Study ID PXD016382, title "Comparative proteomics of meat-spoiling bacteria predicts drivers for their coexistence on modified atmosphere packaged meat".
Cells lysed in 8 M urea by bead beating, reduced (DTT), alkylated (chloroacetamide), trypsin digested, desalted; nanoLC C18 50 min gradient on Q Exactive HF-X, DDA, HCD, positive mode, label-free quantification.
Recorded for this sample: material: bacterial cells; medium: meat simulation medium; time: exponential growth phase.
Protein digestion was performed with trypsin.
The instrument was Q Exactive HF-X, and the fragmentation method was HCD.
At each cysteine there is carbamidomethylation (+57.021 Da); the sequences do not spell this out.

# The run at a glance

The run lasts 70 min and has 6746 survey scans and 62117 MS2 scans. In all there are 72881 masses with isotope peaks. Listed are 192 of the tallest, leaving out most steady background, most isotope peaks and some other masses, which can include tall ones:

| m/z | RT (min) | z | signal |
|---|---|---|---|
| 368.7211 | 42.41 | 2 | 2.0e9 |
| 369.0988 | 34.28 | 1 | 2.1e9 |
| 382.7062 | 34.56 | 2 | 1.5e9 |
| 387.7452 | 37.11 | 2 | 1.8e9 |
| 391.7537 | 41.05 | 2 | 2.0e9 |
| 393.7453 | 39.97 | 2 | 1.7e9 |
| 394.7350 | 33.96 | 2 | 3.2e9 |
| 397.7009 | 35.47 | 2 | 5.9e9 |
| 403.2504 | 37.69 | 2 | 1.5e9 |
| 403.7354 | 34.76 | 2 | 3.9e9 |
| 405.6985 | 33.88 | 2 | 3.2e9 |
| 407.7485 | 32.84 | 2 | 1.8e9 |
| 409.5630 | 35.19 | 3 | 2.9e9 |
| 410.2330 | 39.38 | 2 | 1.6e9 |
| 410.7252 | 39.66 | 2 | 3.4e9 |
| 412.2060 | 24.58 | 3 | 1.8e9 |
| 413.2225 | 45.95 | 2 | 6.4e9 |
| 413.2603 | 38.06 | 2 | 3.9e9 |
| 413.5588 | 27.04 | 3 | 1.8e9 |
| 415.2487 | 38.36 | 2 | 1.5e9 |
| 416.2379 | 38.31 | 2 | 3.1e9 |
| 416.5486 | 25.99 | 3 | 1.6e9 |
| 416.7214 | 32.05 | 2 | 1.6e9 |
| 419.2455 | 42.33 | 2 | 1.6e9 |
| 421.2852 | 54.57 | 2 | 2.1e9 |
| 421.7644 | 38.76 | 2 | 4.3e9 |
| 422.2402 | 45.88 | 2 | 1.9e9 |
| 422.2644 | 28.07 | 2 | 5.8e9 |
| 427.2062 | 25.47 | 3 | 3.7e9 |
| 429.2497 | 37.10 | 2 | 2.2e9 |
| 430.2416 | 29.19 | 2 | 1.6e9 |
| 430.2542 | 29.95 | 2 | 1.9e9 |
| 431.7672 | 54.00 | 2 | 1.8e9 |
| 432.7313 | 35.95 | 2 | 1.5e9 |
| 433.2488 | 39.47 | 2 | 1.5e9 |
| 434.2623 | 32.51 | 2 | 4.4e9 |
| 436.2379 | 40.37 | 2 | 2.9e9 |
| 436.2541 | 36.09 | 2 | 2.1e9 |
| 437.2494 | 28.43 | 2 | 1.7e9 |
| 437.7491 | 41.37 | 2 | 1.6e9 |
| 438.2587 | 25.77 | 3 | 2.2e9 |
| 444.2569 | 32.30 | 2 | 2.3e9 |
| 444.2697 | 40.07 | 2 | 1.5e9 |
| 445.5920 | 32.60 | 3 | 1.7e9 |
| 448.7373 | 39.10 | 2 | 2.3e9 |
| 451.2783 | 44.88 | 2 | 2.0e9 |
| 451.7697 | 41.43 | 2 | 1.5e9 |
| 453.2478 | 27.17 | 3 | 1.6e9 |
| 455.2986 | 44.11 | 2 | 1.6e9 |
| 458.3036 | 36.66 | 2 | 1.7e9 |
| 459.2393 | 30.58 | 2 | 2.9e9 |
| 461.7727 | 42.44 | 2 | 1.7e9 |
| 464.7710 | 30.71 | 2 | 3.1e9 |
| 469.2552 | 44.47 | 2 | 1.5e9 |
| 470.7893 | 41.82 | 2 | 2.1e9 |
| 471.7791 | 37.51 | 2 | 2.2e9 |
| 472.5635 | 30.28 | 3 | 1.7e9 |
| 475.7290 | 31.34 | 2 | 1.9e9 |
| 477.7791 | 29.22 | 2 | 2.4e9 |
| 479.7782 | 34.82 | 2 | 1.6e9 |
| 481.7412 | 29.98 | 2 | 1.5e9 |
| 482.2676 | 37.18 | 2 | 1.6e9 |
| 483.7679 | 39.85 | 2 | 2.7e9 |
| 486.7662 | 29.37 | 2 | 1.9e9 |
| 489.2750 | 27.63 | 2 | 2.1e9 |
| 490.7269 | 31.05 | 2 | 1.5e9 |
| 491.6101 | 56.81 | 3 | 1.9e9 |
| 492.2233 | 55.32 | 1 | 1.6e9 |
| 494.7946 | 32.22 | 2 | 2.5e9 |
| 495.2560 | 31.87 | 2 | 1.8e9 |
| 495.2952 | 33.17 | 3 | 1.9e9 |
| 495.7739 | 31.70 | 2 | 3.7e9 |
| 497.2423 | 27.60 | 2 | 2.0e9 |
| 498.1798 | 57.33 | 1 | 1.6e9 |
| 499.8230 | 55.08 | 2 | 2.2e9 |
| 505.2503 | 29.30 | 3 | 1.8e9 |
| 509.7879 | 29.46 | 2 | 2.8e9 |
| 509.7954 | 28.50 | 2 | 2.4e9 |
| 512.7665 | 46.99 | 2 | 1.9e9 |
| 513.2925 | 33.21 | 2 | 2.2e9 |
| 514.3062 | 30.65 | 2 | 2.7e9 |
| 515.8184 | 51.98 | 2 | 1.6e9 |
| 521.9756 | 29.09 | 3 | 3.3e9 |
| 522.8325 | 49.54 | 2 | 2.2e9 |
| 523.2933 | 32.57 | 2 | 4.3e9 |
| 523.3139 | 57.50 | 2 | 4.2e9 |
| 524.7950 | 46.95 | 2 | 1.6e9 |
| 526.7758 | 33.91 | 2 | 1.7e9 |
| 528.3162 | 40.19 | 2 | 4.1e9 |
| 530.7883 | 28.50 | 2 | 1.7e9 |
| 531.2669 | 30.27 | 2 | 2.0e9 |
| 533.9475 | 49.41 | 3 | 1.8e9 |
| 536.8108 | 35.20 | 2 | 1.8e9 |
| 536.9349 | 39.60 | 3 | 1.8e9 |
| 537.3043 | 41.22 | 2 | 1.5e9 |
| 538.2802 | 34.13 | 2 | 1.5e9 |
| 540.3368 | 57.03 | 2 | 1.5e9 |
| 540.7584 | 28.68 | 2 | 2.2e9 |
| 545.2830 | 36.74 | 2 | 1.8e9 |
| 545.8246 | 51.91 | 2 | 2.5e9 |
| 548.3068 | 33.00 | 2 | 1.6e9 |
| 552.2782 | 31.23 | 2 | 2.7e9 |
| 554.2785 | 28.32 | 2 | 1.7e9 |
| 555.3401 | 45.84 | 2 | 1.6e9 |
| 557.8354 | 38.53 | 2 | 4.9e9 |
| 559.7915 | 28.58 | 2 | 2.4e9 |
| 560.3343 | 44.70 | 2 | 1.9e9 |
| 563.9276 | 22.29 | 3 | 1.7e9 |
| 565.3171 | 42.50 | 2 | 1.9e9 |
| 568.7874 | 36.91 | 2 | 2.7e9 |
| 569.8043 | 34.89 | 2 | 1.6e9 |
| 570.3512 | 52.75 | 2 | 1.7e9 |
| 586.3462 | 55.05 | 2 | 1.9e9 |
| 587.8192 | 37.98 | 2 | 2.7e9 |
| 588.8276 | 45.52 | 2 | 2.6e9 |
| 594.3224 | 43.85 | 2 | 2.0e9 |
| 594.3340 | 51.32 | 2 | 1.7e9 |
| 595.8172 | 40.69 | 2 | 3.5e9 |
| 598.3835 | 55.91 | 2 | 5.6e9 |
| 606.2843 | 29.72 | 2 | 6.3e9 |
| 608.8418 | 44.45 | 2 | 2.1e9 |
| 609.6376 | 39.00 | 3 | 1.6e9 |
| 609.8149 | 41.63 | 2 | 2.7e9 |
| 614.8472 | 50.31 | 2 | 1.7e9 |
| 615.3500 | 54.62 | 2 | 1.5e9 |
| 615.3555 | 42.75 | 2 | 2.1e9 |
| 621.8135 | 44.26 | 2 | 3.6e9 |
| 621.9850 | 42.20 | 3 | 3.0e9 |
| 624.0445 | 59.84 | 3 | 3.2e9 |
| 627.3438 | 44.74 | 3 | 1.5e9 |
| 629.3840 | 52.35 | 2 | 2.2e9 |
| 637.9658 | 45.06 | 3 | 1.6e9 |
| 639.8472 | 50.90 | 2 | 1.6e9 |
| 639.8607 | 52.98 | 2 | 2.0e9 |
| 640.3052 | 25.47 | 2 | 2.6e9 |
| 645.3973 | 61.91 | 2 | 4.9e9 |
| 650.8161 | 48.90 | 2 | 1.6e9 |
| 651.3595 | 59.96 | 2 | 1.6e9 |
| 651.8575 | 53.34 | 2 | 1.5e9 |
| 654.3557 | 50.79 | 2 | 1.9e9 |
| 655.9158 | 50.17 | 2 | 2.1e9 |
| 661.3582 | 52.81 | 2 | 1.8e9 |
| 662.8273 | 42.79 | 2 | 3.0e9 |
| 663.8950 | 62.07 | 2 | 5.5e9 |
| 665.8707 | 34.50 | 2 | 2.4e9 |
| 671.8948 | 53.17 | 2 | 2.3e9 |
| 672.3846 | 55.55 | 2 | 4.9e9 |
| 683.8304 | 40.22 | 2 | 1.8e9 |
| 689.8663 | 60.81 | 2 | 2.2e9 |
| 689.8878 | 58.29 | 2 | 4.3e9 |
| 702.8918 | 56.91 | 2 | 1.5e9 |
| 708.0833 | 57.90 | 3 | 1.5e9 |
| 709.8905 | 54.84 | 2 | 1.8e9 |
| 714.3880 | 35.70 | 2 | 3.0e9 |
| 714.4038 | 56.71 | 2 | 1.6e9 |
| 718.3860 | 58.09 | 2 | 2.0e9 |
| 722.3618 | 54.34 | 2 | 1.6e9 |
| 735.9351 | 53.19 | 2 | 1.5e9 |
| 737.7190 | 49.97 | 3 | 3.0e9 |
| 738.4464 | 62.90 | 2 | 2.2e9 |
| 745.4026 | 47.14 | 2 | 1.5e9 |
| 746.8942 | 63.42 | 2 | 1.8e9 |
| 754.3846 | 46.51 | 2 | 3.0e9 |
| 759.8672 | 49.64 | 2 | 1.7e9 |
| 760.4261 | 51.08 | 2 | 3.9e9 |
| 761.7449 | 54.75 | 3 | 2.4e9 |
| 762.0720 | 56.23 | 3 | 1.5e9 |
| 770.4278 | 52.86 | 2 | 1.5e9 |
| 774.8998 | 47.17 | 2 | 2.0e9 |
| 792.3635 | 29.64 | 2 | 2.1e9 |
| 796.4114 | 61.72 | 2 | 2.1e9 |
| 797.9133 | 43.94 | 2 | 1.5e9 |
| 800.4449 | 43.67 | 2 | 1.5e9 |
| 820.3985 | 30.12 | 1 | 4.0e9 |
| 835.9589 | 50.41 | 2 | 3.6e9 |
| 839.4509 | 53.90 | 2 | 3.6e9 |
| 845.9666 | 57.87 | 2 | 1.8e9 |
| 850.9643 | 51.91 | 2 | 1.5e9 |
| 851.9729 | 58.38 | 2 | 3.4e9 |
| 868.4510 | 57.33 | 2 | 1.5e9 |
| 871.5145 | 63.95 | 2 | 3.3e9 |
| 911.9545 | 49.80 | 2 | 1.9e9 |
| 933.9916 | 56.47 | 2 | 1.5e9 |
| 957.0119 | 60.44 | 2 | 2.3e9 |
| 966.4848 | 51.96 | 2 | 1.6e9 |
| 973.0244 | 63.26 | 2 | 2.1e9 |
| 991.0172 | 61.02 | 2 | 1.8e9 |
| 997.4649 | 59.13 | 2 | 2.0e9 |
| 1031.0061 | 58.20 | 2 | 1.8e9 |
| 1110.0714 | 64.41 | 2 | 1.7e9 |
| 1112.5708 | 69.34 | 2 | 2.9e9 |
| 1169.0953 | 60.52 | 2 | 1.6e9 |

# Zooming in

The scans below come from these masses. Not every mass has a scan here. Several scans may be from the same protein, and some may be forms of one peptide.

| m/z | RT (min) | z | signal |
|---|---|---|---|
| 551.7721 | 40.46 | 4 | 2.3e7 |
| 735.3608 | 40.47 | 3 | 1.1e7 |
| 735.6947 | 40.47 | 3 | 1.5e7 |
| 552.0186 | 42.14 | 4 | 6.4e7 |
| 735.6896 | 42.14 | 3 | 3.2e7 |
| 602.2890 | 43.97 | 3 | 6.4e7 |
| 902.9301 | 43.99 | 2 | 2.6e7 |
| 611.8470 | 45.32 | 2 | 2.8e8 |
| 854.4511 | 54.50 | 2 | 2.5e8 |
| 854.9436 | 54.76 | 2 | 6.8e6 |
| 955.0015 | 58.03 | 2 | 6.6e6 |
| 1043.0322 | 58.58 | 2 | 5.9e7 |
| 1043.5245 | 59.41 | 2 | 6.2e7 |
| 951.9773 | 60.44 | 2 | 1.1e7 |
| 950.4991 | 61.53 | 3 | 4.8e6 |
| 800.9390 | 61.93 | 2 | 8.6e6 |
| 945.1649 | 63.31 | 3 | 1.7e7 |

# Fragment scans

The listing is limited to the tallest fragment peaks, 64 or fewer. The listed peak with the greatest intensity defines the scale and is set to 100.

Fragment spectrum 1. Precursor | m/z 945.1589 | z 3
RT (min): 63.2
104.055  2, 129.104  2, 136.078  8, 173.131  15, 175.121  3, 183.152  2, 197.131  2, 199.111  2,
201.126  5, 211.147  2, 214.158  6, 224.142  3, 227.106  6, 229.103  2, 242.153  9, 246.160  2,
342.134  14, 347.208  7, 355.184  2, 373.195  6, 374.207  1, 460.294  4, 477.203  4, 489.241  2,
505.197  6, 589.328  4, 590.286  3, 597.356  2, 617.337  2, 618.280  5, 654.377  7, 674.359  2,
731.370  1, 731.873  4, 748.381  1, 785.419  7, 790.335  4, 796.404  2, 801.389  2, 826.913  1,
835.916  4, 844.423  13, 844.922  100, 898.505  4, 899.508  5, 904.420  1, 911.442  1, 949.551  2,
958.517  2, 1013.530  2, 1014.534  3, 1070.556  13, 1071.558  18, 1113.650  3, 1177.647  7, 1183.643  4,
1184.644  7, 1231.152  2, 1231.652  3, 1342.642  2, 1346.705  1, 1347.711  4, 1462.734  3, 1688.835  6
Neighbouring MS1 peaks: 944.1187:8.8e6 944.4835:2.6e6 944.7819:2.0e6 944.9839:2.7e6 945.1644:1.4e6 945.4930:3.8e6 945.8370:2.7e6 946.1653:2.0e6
Best match: QLMPIYDKPMIYYPMSTLM[+15.9949]LAGIK, probability 55%
From: Glucose-1-phosphate thymidylyltransferase (rfbA, A0A2R7ZXY9), if the peptide is right
Assignments: 104.055 [Imm-M], 129.104 [y1-H2O], 136.078 [Imm-Y], 214.158 [a2], 224.142 [b2-H2O], 242.153 [b2], 355.184 [b3-H2O], 373.195 [b3], 589.328 [y11++], 949.551 [y9], 1113.650 [y11-CH4SO], 1177.647 [y11], 1231.152 [y21++], 1231.652 [y21++ M+1]

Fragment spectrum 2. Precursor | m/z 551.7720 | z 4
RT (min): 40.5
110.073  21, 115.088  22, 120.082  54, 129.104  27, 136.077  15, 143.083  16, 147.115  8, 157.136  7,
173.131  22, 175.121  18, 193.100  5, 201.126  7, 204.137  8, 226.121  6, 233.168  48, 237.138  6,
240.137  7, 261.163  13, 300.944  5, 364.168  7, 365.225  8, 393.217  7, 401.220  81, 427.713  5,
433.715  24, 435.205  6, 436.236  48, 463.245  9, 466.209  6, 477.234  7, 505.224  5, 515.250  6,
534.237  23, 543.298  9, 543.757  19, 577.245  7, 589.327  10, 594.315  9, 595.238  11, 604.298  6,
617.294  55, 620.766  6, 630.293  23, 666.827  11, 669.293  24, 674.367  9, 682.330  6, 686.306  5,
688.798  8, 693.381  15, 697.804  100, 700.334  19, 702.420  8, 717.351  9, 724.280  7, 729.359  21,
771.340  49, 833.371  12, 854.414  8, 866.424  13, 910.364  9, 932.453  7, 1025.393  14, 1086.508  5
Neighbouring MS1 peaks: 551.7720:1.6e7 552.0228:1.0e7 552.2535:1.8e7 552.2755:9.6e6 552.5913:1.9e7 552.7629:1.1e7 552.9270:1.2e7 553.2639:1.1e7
Best match: AAEKENGATVFGYHVNDPER, probability 99%
From: Glucose-1-phosphate thymidylyltransferase (rfbA, A0A2R7ZXY9)
Assignments: 110.073 [Imm-H], 115.088 [a2], 120.082 [Imm-F], 136.077 [Imm-Y], 143.083 [b2], 173.131 [int(TV-CO)], 175.121 [y1], 201.126 [int(TV)], 237.138 [int(HV)], 401.220 [y3], 427.713 [b9-H2O++], 433.715 [y7++], 466.209 [int(HVND)], 505.224 [int(FGYH)], 515.250 [y8++], 543.757 [y9++], 617.294 [y10++], 630.293 [y5], 666.827 [y11++], 682.330 [b7-H2O], 700.334 [b7], 717.351 [y12++], 729.359 [y6], 854.414 [b9-H2O], 866.424 [y7], 1086.508 [y9]
Further peaks fit a co-eluting peptide: IFGPSKDWECACGK [z=3] - 147.115 [y1], 204.137 [y2], 261.163 [b2], 364.168 [y3], 435.205 [y4], 595.238 [y5], 724.280 [y6], 910.364 [y7], 1025.393 [y8]

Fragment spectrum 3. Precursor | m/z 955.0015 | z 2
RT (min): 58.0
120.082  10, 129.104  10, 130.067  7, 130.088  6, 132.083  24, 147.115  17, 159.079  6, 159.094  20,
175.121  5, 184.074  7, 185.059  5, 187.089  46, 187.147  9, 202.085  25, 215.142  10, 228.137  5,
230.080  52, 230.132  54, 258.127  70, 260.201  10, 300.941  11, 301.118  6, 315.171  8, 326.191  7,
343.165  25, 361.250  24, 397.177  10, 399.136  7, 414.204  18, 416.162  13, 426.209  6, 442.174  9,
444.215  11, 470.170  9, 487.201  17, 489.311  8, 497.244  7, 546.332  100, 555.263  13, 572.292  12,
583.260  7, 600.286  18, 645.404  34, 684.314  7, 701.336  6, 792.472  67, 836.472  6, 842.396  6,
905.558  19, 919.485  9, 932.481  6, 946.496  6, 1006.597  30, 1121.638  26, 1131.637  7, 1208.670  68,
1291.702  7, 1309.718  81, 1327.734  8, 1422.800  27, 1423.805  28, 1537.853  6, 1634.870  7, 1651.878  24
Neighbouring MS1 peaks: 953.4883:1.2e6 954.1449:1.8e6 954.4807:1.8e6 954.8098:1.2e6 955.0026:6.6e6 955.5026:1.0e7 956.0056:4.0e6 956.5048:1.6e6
Best match: AWN[+0.9840]NLTSDTIFVGQTLK, probability 60%; AWNN[+0.9840]LTSDTIFVGQTLK, probability 40%
Localization is not certain.
From: Peptidoglycan hydrolase (MX635_13425, A0AAW8RCK6)
Assignments for the first candidate: 120.082 [Imm-F], 129.104 [y1-H2O], 130.088 [y1-NH3], 147.115 [y1], 159.094 [Imm-W], 187.147 [int(LT-CO)], 202.085 [int(N[+0.9840]N-CO)], 215.142 [int(LT)], 228.137 [int(NL)], 230.080 [int(N[+0.9840]N)], 230.132 [a2], 258.127 [b2], 260.201 [y2], 343.165 [int(N[+0.9840]NL)], 361.250 [y3], 416.162 [int(WN[+0.9840]N)], 444.215 [int(N[+0.9840]NLT)], 470.170 [b4-NH3], 487.201 [b4], 489.311 [y4], 546.332 [y5], 572.292 [a5], 583.260 [b5-NH3], 600.286 [b5], 645.404 [y6], 684.314 [b6-NH3], 701.336 [b6], 792.472 [y7], 905.558 [y8], 919.485 [y16++], 946.496 [parent-NH3++], 1121.638 [y10], 1208.670 [y11], 1291.702 [y12-H2O], 1309.718 [y12], 1422.800 [y13], 1423.805 [y13 M+1], 1651.878 [y15]

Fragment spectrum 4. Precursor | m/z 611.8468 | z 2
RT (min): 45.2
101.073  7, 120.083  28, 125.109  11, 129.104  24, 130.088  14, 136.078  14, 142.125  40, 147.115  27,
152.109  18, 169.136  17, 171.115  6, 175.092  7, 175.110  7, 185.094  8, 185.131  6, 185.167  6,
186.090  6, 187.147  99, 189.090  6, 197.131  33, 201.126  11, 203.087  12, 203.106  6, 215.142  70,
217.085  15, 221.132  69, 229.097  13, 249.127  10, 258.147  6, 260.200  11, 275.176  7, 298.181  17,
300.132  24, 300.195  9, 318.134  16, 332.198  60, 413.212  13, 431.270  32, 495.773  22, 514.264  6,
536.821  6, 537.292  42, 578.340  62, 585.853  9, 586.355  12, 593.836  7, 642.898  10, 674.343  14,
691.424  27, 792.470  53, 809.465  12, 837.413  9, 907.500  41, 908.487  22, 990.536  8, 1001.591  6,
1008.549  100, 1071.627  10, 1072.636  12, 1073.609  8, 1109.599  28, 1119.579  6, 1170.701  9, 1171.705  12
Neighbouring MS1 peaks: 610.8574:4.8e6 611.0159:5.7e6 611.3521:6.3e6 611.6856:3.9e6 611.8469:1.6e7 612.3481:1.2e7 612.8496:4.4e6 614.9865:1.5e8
Best match: LTTDTIFVGQK, probability 99%
From: Peptidoglycan hydrolase (MX635_13425, A0AAW8RCK6)
Assignments: 101.073 [Imm-Q], 120.083 [Imm-F], 129.104 [y1-H2O], 130.088 [y1-NH3], 147.115 [y1], 175.110 [int(TT-CO)], 185.094 [int(TT-H2O)], 186.090 [int(GQ)], 187.147 [a2], 189.090 [int(TD-CO)], 197.131 [b2-H2O], 203.106 [int(TT)], 215.142 [b2], 217.085 [int(TD)], 258.147 [y2-NH3], 275.176 [y2], 298.181 [b3-H2O], 318.134 [int(TTD)], 332.198 [y3], 413.212 [b4-H2O], 431.270 [y4], 495.773 [y9-H2O++], 578.340 [y5], 691.424 [y6], 792.470 [y7], 907.500 [y8], 990.536 [y9-H2O], 1008.549 [y9], 1109.599 [y10]

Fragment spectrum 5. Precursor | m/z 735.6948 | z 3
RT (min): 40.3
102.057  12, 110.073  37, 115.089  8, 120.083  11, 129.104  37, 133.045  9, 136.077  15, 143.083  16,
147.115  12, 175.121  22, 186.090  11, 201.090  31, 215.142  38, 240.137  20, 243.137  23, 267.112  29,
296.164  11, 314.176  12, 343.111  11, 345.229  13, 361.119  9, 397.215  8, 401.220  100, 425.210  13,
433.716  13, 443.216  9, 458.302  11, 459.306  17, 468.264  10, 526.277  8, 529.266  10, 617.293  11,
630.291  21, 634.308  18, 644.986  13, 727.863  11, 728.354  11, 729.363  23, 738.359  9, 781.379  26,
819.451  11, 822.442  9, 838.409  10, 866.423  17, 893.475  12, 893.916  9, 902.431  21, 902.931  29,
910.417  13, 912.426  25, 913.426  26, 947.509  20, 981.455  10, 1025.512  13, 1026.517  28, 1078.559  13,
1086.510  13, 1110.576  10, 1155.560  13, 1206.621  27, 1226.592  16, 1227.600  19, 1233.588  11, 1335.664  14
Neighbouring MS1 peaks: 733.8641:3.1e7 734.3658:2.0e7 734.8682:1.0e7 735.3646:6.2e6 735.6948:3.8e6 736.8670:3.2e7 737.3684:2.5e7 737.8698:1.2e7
Best match: AAEKENGATVFGYHVNDPER picked at isotope +1, probability 99%
From: Glucose-1-phosphate thymidylyltransferase (rfbA, A0A2R7ZXY9)
Assignments: 102.057 [Imm-E], 110.073 [Imm-H], 115.089 [a2], 120.083 [Imm-F], 136.077 [Imm-Y], 143.083 [b2], 175.121 [y1], 401.220 [y3], 433.716 [y7++], 529.266 [b5], 617.293 [y10++], 630.291 [y5], 644.986 [y17+++], 729.363 [y6], 738.359 [b14++], 781.379 [y14++], 838.409 [y15++], 866.423 [y7], 893.916 [b17-NH3++], 902.431 [b17++], 902.931 [y16++], 1086.510 [y9], 1233.588 [y10]

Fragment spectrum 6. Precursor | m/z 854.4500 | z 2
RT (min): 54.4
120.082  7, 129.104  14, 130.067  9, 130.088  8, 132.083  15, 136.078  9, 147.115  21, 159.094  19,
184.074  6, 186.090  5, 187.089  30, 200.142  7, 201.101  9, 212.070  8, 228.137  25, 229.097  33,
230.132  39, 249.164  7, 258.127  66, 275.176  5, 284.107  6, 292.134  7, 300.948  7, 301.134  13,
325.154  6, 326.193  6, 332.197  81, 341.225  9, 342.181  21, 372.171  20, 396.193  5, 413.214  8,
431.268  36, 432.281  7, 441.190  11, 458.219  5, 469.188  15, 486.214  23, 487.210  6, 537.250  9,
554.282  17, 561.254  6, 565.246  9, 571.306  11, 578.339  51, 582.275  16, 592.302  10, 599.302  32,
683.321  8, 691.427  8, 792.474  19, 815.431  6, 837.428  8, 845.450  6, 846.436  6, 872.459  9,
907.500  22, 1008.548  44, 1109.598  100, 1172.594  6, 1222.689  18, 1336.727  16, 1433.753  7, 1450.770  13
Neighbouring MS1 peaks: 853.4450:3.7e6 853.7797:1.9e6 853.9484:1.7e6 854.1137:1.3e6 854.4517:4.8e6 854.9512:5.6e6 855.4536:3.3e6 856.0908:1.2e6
Relative to scan 4, this peptide measures about 485.21 Da heavier. Shared peaks include scan 4's y3, y4, y5, y6, y7, y8, y9 and y10.
Best match: AWNNLTTDTIFVGQK, probability 99%
From: Peptidoglycan hydrolase (MX635_13425, A0AAW8RCK6)
Assignments: 120.082 [Imm-F], 129.104 [y1-H2O], 130.088 [y1-NH3], 147.115 [y1], 159.094 [Imm-W], 186.090 [int(GQ)], 200.142 [int(NL-CO)], 201.101 [int(NN-CO)], 228.137 [int(NL)], 229.097 [int(NN)], 230.132 [a2], 258.127 [b2], 275.176 [y2], 301.134 [int(WN)], 332.197 [y3], 342.181 [int(NNL)], 372.171 [b3], 431.268 [y4], 458.219 [a4], 469.188 [b4-NH3], 486.214 [b4], 571.306 [a5], 578.339 [y5], 582.275 [b5-NH3], 599.302 [b5], 683.321 [b6-NH3], 691.427 [y6], 792.474 [y7], 845.450 [parent-H2O++], 907.500 [y8], 1008.548 [y9], 1109.598 [y10], 1222.689 [y11], 1336.727 [y12], 1433.753 [y13-NH3], 1450.770 [y13]

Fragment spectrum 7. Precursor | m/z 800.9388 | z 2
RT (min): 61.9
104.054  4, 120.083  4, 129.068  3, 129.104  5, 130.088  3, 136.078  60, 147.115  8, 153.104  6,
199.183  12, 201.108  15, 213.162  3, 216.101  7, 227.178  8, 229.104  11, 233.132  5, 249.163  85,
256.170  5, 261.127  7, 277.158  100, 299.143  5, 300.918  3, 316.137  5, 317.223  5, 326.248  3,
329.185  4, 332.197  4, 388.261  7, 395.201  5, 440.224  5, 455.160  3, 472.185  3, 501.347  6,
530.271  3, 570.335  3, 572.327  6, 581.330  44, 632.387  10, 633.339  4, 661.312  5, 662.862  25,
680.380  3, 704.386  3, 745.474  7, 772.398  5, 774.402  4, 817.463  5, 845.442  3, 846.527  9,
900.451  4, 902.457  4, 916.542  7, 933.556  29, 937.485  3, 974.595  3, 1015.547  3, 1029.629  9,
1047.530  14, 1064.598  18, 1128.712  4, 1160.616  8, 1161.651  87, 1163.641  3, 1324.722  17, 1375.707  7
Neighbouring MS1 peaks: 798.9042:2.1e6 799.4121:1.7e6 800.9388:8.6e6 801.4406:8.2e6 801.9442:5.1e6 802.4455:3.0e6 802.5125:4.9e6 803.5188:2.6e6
Best match: IYYPMSTLMLAGIK, probability 99%
From: Glucose-1-phosphate thymidylyltransferase (rfbA, A0A2R7ZXY9)
Assignments: 104.054 [Imm-M], 129.068 [int(AG)], 129.104 [y1-H2O], 130.088 [y1-NH3], 136.078 [Imm-Y], 147.115 [y1], 201.108 [int(PM-CO)], 229.104 [int(PM)], 233.132 [int(YP-CO)], 249.163 [a2], 261.127 [int(YP)], 277.158 [b2], 316.137 [int(PMS)], 317.223 [y3], 388.261 [y4], 440.224 [b3], 501.347 [y5], 530.271 [int(PMSTL)], 572.327 [y11-H2O++], 581.330 [y11++], 632.387 [y6], 661.312 [int(PMSTLM)], 662.862 [y12++], 745.474 [y7], 846.527 [y8], 933.556 [y9], 1064.598 [y10], 1161.651 [y11], 1324.722 [y12]

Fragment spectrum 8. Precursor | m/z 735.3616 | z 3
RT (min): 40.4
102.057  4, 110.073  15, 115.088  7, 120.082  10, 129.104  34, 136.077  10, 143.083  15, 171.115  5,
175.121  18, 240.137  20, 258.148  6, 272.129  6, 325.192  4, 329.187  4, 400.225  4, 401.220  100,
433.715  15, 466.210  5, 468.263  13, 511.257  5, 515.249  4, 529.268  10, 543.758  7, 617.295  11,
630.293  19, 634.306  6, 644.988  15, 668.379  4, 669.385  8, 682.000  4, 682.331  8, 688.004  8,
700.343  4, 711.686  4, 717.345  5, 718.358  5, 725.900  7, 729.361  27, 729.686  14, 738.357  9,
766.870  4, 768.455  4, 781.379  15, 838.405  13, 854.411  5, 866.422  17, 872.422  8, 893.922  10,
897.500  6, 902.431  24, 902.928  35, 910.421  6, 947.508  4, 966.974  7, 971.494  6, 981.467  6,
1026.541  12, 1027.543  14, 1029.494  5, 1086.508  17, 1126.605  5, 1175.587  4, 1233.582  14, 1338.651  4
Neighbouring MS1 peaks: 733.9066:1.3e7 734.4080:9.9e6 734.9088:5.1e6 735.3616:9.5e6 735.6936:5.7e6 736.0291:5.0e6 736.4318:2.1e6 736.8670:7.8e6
The same neutral mass as scan 2, at another charge and at about the same time. The peaks in common include scan 2's y5, y6, y7, y7++, y8++, y9, y9++ and y10++.
Best match: AAEKENGATVFGYHVNDPER, probability 99%
From: Glucose-1-phosphate thymidylyltransferase (rfbA, A0A2R7ZXY9)
Assignments: 102.057 [Imm-E], 110.073 [Imm-H], 115.088 [a2], 120.082 [Imm-F], 136.077 [Imm-Y], 143.083 [b2], 175.121 [y1], 240.137 [int(EK-H2O)], 258.148 [int(EK)], 272.129 [b3], 329.187 [int(AEK)], 400.225 [b4], 401.220 [y3], 433.715 [y7++], 466.210 [int(HVND)], 511.257 [b5-H2O], 515.249 [y8++], 529.268 [b5], 543.758 [y9++], 617.295 [y10++], 630.293 [y5], 644.988 [y17+++], 682.331 [b7-H2O], 688.004 [y18+++], 711.686 [y19+++], 729.361 [y6], 729.686 [parent-NH3+++], 738.357 [b14++], 781.379 [y14++], 838.405 [y15++], 854.411 [b9-H2O], 866.422 [y7], 872.422 [b9], 893.922 [b17-NH3++], 902.431 [b17++], 902.928 [y16++], 966.974 [y17++], 971.494 [b10], 1029.494 [y8], 1086.508 [y9], 1175.587 [b12], 1233.582 [y10], 1338.651 [b13]

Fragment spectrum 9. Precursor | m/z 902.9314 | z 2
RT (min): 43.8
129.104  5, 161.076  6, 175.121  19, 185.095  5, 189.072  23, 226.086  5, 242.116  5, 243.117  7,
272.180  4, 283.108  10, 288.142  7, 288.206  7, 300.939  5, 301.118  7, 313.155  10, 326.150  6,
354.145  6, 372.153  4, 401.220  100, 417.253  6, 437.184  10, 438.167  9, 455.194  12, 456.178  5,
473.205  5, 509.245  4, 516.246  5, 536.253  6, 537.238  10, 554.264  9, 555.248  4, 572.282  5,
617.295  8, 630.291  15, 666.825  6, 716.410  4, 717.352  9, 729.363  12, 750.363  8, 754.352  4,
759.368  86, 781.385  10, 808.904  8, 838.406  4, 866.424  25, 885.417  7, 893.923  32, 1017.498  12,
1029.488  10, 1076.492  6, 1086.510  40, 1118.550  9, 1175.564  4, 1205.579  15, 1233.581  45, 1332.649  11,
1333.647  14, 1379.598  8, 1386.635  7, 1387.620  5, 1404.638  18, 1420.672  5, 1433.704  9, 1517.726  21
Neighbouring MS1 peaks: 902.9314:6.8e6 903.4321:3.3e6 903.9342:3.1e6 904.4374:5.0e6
Compared with scan 2, the neutral mass is about 399.21 Da lighter. Shared peaks include that scan's y3, y5, y6, y7, y9, y10++, y11++ and y12++. Moved by the same mass: that scan's b7 to 301.118 (b3 here).
Best match: ENGATVFGYHVNDPER, probability 99%
From: Glucose-1-phosphate thymidylyltransferase (rfbA, A0A2R7ZXY9)
Assignments: 175.121 [y1], 226.086 [b2-H2O], 283.108 [b3-H2O], 301.118 [b3], 354.145 [b4-H2O], 372.153 [b4], 401.220 [y3], 455.194 [b5-H2O], 456.178 [b5-NH3], 473.205 [b5], 516.246 [y4], 554.264 [b6-H2O], 555.248 [b6-NH3], 617.295 [y10++], 630.291 [y5], 666.825 [y11++], 717.352 [y12++], 729.363 [y6], 781.385 [y14++], 838.406 [y15++], 866.424 [y7], 893.923 [parent-H2O++], 1029.488 [y8], 1076.492 [b10], 1086.510 [y9], 1175.564 [b11], 1233.581 [y10], 1332.649 [y11], 1333.647 [y11 M+1], 1386.635 [b13-H2O], 1387.620 [b13-NH3], 1404.638 [b13], 1433.704 [y12]

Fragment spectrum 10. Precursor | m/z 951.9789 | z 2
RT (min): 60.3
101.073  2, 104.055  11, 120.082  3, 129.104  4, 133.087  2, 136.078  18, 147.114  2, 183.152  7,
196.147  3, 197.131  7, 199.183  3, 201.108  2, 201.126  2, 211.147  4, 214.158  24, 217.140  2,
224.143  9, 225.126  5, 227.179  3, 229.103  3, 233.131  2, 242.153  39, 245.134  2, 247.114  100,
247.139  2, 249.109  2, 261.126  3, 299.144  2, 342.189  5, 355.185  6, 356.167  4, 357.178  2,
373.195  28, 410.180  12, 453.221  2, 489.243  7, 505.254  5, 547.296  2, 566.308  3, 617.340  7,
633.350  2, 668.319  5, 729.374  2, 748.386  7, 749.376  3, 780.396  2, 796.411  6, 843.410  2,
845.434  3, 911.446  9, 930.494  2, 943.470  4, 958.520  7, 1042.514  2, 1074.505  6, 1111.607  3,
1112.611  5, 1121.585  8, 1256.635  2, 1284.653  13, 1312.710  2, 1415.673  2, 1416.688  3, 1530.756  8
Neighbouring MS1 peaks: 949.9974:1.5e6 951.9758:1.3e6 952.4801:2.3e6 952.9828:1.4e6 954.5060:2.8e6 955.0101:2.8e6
Best match: QLMPIYDKPMIYYPM, probability 85%
From: Glucose-1-phosphate thymidylyltransferase (rfbA, A0A2R7ZXY9)
Assignments: 101.073 [a1], 104.055 [Imm-M], 136.078 [Imm-Y], 183.152 [int(PI-CO)], 211.147 [int(PI)], 214.158 [a2], 217.140 [int(LM-CO)], 224.143 [b2-H2O], 225.126 [b2-NH3], 229.103 [y2-H2O], 233.131 [int(YP-CO)], 242.153 [b2], 245.134 [int(LM)], 247.114 [y2], 261.126 [int(YP)], 342.189 [int(LMP)], 355.185 [b3-H2O], 356.167 [b3-NH3], 373.195 [b3], 410.180 [y3], 453.221 [b4-NH3], 489.243 [int(PIYD)], 505.254 [int(MPIY)], 566.308 [b5-NH3], 617.340 [int(PIYDK)], 668.319 [int(PMIYY)], 729.374 [b6-NH3], 843.410 [b7-H2O], 943.470 [parent-NH3++], 1042.514 [y8], 1416.688 [y11-NH3], 1530.756 [y12]

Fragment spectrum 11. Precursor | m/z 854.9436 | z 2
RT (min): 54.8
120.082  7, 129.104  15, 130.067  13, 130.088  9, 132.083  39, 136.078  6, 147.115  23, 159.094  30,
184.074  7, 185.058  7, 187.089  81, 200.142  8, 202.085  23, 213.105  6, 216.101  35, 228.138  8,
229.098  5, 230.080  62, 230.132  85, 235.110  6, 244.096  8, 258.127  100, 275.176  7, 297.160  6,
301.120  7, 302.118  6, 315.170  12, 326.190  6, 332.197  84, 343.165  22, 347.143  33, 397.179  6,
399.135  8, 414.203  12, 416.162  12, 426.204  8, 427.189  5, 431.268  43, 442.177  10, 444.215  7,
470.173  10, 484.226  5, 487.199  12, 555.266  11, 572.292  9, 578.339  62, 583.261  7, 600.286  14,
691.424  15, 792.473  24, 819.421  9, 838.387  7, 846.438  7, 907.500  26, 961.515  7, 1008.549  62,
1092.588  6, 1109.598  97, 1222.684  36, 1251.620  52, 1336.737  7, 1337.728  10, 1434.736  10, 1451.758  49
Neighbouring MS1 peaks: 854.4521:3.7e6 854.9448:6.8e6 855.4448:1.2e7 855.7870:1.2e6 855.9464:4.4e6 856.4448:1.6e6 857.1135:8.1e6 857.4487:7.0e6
Compared with scan 6, this peptide measures about 0.99 Da heavier. Recurring here: scan 6's y5, y6, y7, y8, y9, y10, y11 and y12. Moved by the same mass: scan 6's b4 to 487.199, b5 to 600.286, y13 to 1451.758.
Best match: AWN[+0.9840]NLTTDTIFVGQK, probability 75%; AWNN[+0.9840]LTTDTIFVGQK, probability 25%
Localization is not certain.
From: Peptidoglycan hydrolase (MX635_13425, A0AAW8RCK6)
Assignments for the first candidate: 120.082 [Imm-F], 129.104 [y1-H2O], 130.088 [y1-NH3], 147.115 [y1], 159.094 [Imm-W], 200.142 [int(NL-CO)], 202.085 [int(N[+0.9840]N-CO)], 228.138 [int(NL)], 230.080 [int(N[+0.9840]N)], 230.132 [a2], 258.127 [b2], 275.176 [y2], 302.118 [int(WN[+0.9840])], 315.170 [y3-NH3], 332.197 [y3], 343.165 [int(N[+0.9840]NL)], 416.162 [int(WN[+0.9840]N)], 431.268 [y4], 444.215 [int(N[+0.9840]NLT)], 470.173 [b4-NH3], 487.199 [b4], 572.292 [a5], 578.339 [y5], 583.261 [b5-NH3], 600.286 [b5], 691.424 [y6], 792.473 [y7], 819.421 [y14++], 846.438 [parent-NH3++], 907.500 [y8], 1008.549 [y9], 1109.598 [y10], 1222.684 [y11], 1336.737 [y12], 1434.736 [y13-NH3], 1451.758 [y13]

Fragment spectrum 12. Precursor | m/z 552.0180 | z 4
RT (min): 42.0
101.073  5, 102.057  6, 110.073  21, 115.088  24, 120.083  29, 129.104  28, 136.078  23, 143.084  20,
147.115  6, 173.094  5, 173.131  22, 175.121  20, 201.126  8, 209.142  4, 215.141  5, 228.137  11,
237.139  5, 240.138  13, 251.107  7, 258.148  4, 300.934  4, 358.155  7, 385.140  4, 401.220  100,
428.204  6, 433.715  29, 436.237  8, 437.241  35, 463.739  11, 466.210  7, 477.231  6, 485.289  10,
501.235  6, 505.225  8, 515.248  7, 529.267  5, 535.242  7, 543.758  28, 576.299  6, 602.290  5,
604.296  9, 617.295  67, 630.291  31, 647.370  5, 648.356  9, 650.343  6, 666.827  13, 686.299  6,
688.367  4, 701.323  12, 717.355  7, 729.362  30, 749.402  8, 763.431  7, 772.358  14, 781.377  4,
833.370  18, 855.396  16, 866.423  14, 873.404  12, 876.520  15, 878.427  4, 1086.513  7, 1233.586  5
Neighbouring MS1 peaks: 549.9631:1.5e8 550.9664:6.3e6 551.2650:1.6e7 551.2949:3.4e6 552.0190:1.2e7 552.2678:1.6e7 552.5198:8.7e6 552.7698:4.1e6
Compared with scan 8, this peptide measures about 0.98 Da heavier. Recurring here: that scan's y7, y7++, y8++, y9, y9++, y10, y10++ and y14++. Moved by the same mass: scan 8's b9 to 873.404.
Best match: AAEKEN[+0.9840]GATVFGYHVNDPER, probability 98%
From: Glucose-1-phosphate thymidylyltransferase (rfbA, A0A2R7ZXY9)
Assignments: 102.057 [Imm-E], 110.073 [Imm-H], 115.088 [a2], 120.083 [Imm-F], 136.078 [Imm-Y], 143.084 [b2], 173.094 [int(AT)], 173.131 [int(TV-CO)], 175.121 [y1], 201.126 [int(TV)], 209.142 [int(HV-CO)], 237.139 [int(HV)], 240.138 [int(EK-H2O)], 258.148 [int(EK)], 358.155 [int(GYH)], 401.220 [y3], 428.204 [b9-H2O++], 433.715 [y7++], 466.210 [int(HVND)], 505.225 [int(FGYH)], 515.248 [y8++], 529.267 [b5], 535.242 [y9-NH3++], 543.758 [y9++], 602.290 [b17+++], 617.295 [y10++], 630.291 [y5], 666.827 [y11++], 701.323 [b7], 717.355 [y12++], 729.362 [y6], 772.358 [b8], 781.377 [y14++], 855.396 [b9-H2O], 866.423 [y7], 873.404 [b9], 1086.513 [y9], 1233.586 [y10]

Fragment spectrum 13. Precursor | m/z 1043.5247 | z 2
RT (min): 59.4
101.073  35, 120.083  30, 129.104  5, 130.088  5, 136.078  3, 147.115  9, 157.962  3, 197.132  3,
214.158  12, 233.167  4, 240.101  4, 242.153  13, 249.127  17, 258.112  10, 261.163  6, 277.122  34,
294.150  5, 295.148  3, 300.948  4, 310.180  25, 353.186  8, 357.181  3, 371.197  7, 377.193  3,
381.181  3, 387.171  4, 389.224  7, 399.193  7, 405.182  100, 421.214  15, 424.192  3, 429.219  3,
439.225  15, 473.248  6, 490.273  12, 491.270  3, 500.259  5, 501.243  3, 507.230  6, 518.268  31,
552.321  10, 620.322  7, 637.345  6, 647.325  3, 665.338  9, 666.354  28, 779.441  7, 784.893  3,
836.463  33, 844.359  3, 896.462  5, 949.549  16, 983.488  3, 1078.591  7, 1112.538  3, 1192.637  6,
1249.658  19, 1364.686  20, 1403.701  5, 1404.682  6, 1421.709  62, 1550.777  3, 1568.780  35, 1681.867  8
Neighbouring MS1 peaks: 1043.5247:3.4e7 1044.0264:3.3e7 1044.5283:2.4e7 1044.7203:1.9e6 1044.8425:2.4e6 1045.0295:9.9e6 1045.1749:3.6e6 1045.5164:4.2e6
Best match: FEQLFGN[+0.9840]GNELGLNIEYK, probability 99%
From: Glucose-1-phosphate thymidylyltransferase (rfbA, A0A2R7ZXY9)
Assignments: 101.073 [Imm-Q], 120.083 [Imm-F], 129.104 [y1-H2O], 130.088 [y1-NH3], 136.078 [Imm-Y], 147.115 [y1], 214.158 [int(QL-CO)], 233.167 [int(LF-CO)], 240.101 [int(EQ-H2O)], 242.153 [int(QL)], 249.127 [a2], 258.112 [int(EQ)], 261.163 [int(LF)], 277.122 [b2], 310.180 [y2], 353.186 [int(EQL-H2O)], 357.181 [int(NEL)], 371.197 [int(EQL)], 387.171 [b3-H2O], 389.224 [int(QLF)], 405.182 [b3], 421.214 [y3-H2O], 439.225 [y3], 490.273 [a4], 500.259 [b4-H2O], 501.243 [b4-NH3], 518.268 [b4], 637.345 [a5], 647.325 [b5-H2O], 665.338 [b5], 666.354 [y5], 779.441 [y6], 784.893 [y14++], 836.463 [y7], 896.462 [y16-H2O++], 949.549 [y8], 1078.591 [y9], 1192.637 [y10], 1249.658 [y11], 1364.686 [y12], 1403.701 [y13-H2O], 1404.682 [y13-NH3], 1421.709 [y13], 1550.777 [y14-H2O], 1568.780 [y14], 1681.867 [y15]

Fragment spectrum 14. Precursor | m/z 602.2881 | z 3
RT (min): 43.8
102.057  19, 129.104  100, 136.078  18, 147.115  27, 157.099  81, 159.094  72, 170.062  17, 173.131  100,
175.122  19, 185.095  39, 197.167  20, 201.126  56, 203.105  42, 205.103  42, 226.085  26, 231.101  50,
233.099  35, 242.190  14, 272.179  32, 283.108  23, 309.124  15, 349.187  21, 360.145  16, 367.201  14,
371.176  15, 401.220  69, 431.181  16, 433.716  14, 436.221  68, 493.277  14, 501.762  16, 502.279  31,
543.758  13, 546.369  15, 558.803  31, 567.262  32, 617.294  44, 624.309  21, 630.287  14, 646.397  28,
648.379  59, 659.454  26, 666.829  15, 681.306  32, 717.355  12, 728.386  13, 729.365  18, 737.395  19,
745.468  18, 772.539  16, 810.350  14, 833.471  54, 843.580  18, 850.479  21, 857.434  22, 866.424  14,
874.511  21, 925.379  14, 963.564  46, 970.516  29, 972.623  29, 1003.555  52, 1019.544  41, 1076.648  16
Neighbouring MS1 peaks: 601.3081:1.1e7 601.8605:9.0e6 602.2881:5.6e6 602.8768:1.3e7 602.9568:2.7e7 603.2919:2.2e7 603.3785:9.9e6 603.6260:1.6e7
Same neutral mass as scan 9, in a different charge state and at about the same time. The peaks in common include scan 9's y1, y3, y5, y6, y7, y10++, y11++ and y12++.
Best match: ENGATVFGYHVNDPER, probability 99%
From: Glucose-1-phosphate thymidylyltransferase (rfbA, A0A2R7ZXY9)
Assignments: 102.057 [a1], 136.078 [Imm-Y], 175.122 [y1], 226.085 [b2-H2O], 283.108 [b3-H2O], 401.220 [y3], 433.716 [y7++], 543.758 [y9++], 617.294 [y10++], 630.287 [y5], 666.829 [y11++], 717.355 [y12++], 729.365 [y6], 866.424 [y7]
Further peaks fit a co-eluting peptide: TEEAILSALKK [z=2] - 147.115 [y1], 231.101 [b2], 360.145 [b3], 431.181 [b4], 546.369 [y5], 659.454 [y6], 772.539 [y7], 843.580 [y8], 972.623 [y9]

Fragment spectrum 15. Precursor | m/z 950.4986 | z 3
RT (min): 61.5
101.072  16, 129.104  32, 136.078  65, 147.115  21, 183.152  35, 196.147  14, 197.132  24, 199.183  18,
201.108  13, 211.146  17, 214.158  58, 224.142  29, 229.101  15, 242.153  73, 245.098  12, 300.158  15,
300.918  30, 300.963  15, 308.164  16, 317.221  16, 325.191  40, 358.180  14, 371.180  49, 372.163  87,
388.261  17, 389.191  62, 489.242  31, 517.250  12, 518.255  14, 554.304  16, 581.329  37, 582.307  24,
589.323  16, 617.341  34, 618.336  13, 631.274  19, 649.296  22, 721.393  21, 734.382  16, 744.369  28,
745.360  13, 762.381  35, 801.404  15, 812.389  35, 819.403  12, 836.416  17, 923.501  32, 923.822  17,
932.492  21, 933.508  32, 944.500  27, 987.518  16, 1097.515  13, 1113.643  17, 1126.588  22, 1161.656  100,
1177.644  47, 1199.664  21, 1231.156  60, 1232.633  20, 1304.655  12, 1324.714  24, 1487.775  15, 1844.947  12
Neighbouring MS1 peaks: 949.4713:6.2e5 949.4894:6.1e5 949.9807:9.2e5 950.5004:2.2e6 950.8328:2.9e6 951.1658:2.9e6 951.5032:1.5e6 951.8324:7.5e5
Against scan 7, this peptide measures about 1248.61 Da heavier. The peaks in common include that scan's y1, y3, y4, y11, y11++ and y12.
Best match: QLM[+15.9949]PIYDKPM[+15.9949]IYYPMSTLMLAGIK, probability 85%
From: Glucose-1-phosphate thymidylyltransferase (rfbA, A0A2R7ZXY9)
Assignments: 101.072 [a1], 129.104 [y1-H2O], 136.078 [Imm-Y], 147.115 [y1], 183.152 [int(PI-CO)], 211.146 [int(PI)], 214.158 [a2], 224.142 [b2-H2O], 242.153 [b2], 245.098 [int(M[+15.9949]P)], 317.221 [y3], 325.191 [b3-CH4SO], 358.180 [int(LM[+15.9949]P)], 371.180 [b3-H2O], 372.163 [b3-NH3], 388.261 [y4], 389.191 [b3], 489.242 [int(PIYD)], 581.329 [y11++], 582.307 [b5-NH3], 617.341 [int(PIYDK)], 744.369 [b6-H2O], 745.360 [b6-NH3], 762.381 [b6], 836.416 [b13-NH3++], 944.500 [parent-H2O+++], 987.518 [b8-H2O], 1161.656 [y11], 1231.156 [y21++], 1304.655 [y22++], 1324.714 [y12], 1487.775 [y13], 1844.947 [y16]

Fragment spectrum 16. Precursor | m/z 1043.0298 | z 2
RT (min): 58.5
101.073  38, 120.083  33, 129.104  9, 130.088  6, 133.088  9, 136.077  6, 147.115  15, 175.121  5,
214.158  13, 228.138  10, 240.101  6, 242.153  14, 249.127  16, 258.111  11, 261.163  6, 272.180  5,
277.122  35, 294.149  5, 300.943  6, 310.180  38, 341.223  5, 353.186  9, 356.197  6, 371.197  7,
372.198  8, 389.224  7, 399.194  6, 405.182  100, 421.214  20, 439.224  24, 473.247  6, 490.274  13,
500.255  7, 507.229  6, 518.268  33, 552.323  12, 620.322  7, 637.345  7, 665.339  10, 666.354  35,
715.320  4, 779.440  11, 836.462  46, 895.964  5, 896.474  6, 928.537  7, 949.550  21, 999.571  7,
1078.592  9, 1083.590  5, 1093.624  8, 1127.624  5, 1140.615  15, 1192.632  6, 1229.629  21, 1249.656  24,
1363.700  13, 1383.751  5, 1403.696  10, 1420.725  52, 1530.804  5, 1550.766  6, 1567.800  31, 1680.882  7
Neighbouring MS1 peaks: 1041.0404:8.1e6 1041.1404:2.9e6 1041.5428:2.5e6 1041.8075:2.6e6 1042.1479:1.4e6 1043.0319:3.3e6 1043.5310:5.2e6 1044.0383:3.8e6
Against scan 13, this peptide measures about 0.99 Da lighter. Shared peaks include scan 13's y3, y5, y6, y7, y8, y9, y10 and y11. Moved by the same mass: that scan's y12 to 1363.700, y13 to 1420.725, y14 to 1567.800, y15 to 1680.882.
Best match: FEQLFGNGNELGLNIEYK, probability 99%
From: Glucose-1-phosphate thymidylyltransferase (rfbA, A0A2R7ZXY9)
Assignments: 101.073 [Imm-Q], 120.083 [Imm-F], 129.104 [y1-H2O], 130.088 [y1-NH3], 136.077 [Imm-Y], 147.115 [y1], 214.158 [int(QL-CO)], 228.138 [int(LN)], 240.101 [int(EQ-H2O)], 242.153 [int(QL)], 249.127 [a2], 258.111 [int(EQ)], 261.163 [int(LF)], 277.122 [b2], 310.180 [y2], 341.223 [int(LNI)], 353.186 [int(EQL-H2O)], 371.197 [int(EQL)], 389.224 [int(QLF)], 405.182 [b3], 421.214 [y3-H2O], 439.224 [y3], 490.274 [a4], 500.255 [b4-H2O], 518.268 [b4], 637.345 [a5], 665.339 [b5], 666.354 [y5], 779.440 [y6], 836.462 [y7], 895.964 [y16-H2O++], 949.550 [y8], 1078.592 [y9], 1192.632 [y10], 1249.656 [y11], 1363.700 [y12], 1403.696 [y13-NH3], 1420.725 [y13], 1550.766 [y14-NH3], 1567.800 [y14], 1680.882 [y15]

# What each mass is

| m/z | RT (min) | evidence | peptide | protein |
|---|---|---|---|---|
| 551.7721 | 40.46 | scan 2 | AAEKENGATVFGYHVNDPER | rfbA |
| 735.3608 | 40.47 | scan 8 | AAEKENGATVFGYHVNDPER | rfbA |
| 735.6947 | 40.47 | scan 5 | AAEKENGATVFGYHVNDPER picked at isotope +1 | rfbA |
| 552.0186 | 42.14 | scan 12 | AAEKEN[+0.9840]GATVFGYHVNDPER | rfbA |
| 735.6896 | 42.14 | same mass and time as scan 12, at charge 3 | AAEKEN[+0.9840]GATVFGYHVNDPER | rfbA |
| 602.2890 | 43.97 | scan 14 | ENGATVFGYHVNDPER | rfbA |
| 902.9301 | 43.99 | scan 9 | ENGATVFGYHVNDPER | rfbA |
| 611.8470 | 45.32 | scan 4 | LTTDTIFVGQK | Peptidoglycan hydrolase (A0AAW8RCK6) |
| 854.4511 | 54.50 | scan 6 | AWNNLTTDTIFVGQK | Peptidoglycan hydrolase (A0AAW8RCK6) |
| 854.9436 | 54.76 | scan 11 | AWN[+0.9840]NLTTDTIFVGQK (site uncertain) | Peptidoglycan hydrolase (A0AAW8RCK6) |
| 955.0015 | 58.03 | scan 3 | AWN[+0.9840]NLTSDTIFVGQTLK (site uncertain) | Peptidoglycan hydrolase (A0AAW8RCK6) |
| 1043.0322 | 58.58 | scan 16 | FEQLFGNGNELGLNIEYK | rfbA |
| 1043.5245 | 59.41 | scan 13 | FEQLFGN[+0.9840]GNELGLNIEYK | rfbA |
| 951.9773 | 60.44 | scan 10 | QLMPIYDKPMIYYPM | rfbA |
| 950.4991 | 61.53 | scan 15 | QLM[+15.9949]PIYDKPM[+15.9949]IYYPMSTLMLAGIK | rfbA |
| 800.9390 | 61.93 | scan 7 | IYYPMSTLMLAGIK | rfbA |
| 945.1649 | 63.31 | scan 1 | QLMPIYDKPMIYYPMSTLM[+15.9949]LAGIK (uncertain) | rfbA, if the peptide is right |

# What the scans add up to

- Scans 2, 5, 7, 8, 9, 10, 12, 13, 14, 15 and 16: 6 peptides of Glucose-1-phosphate thymidylyltransferase (rfbA, A0A2R7ZXY9). These scans cover residues 24-47, 61-78 and 123-142 of its 290 residues. Scan 1 may belong here too.
- Scans 3, 4, 6 and 11: 3 peptides of Peptidoglycan hydrolase (MX635_13425, A0AAW8RCK6). These scans cover residues 526-540 and 728-744 of its 746 residues.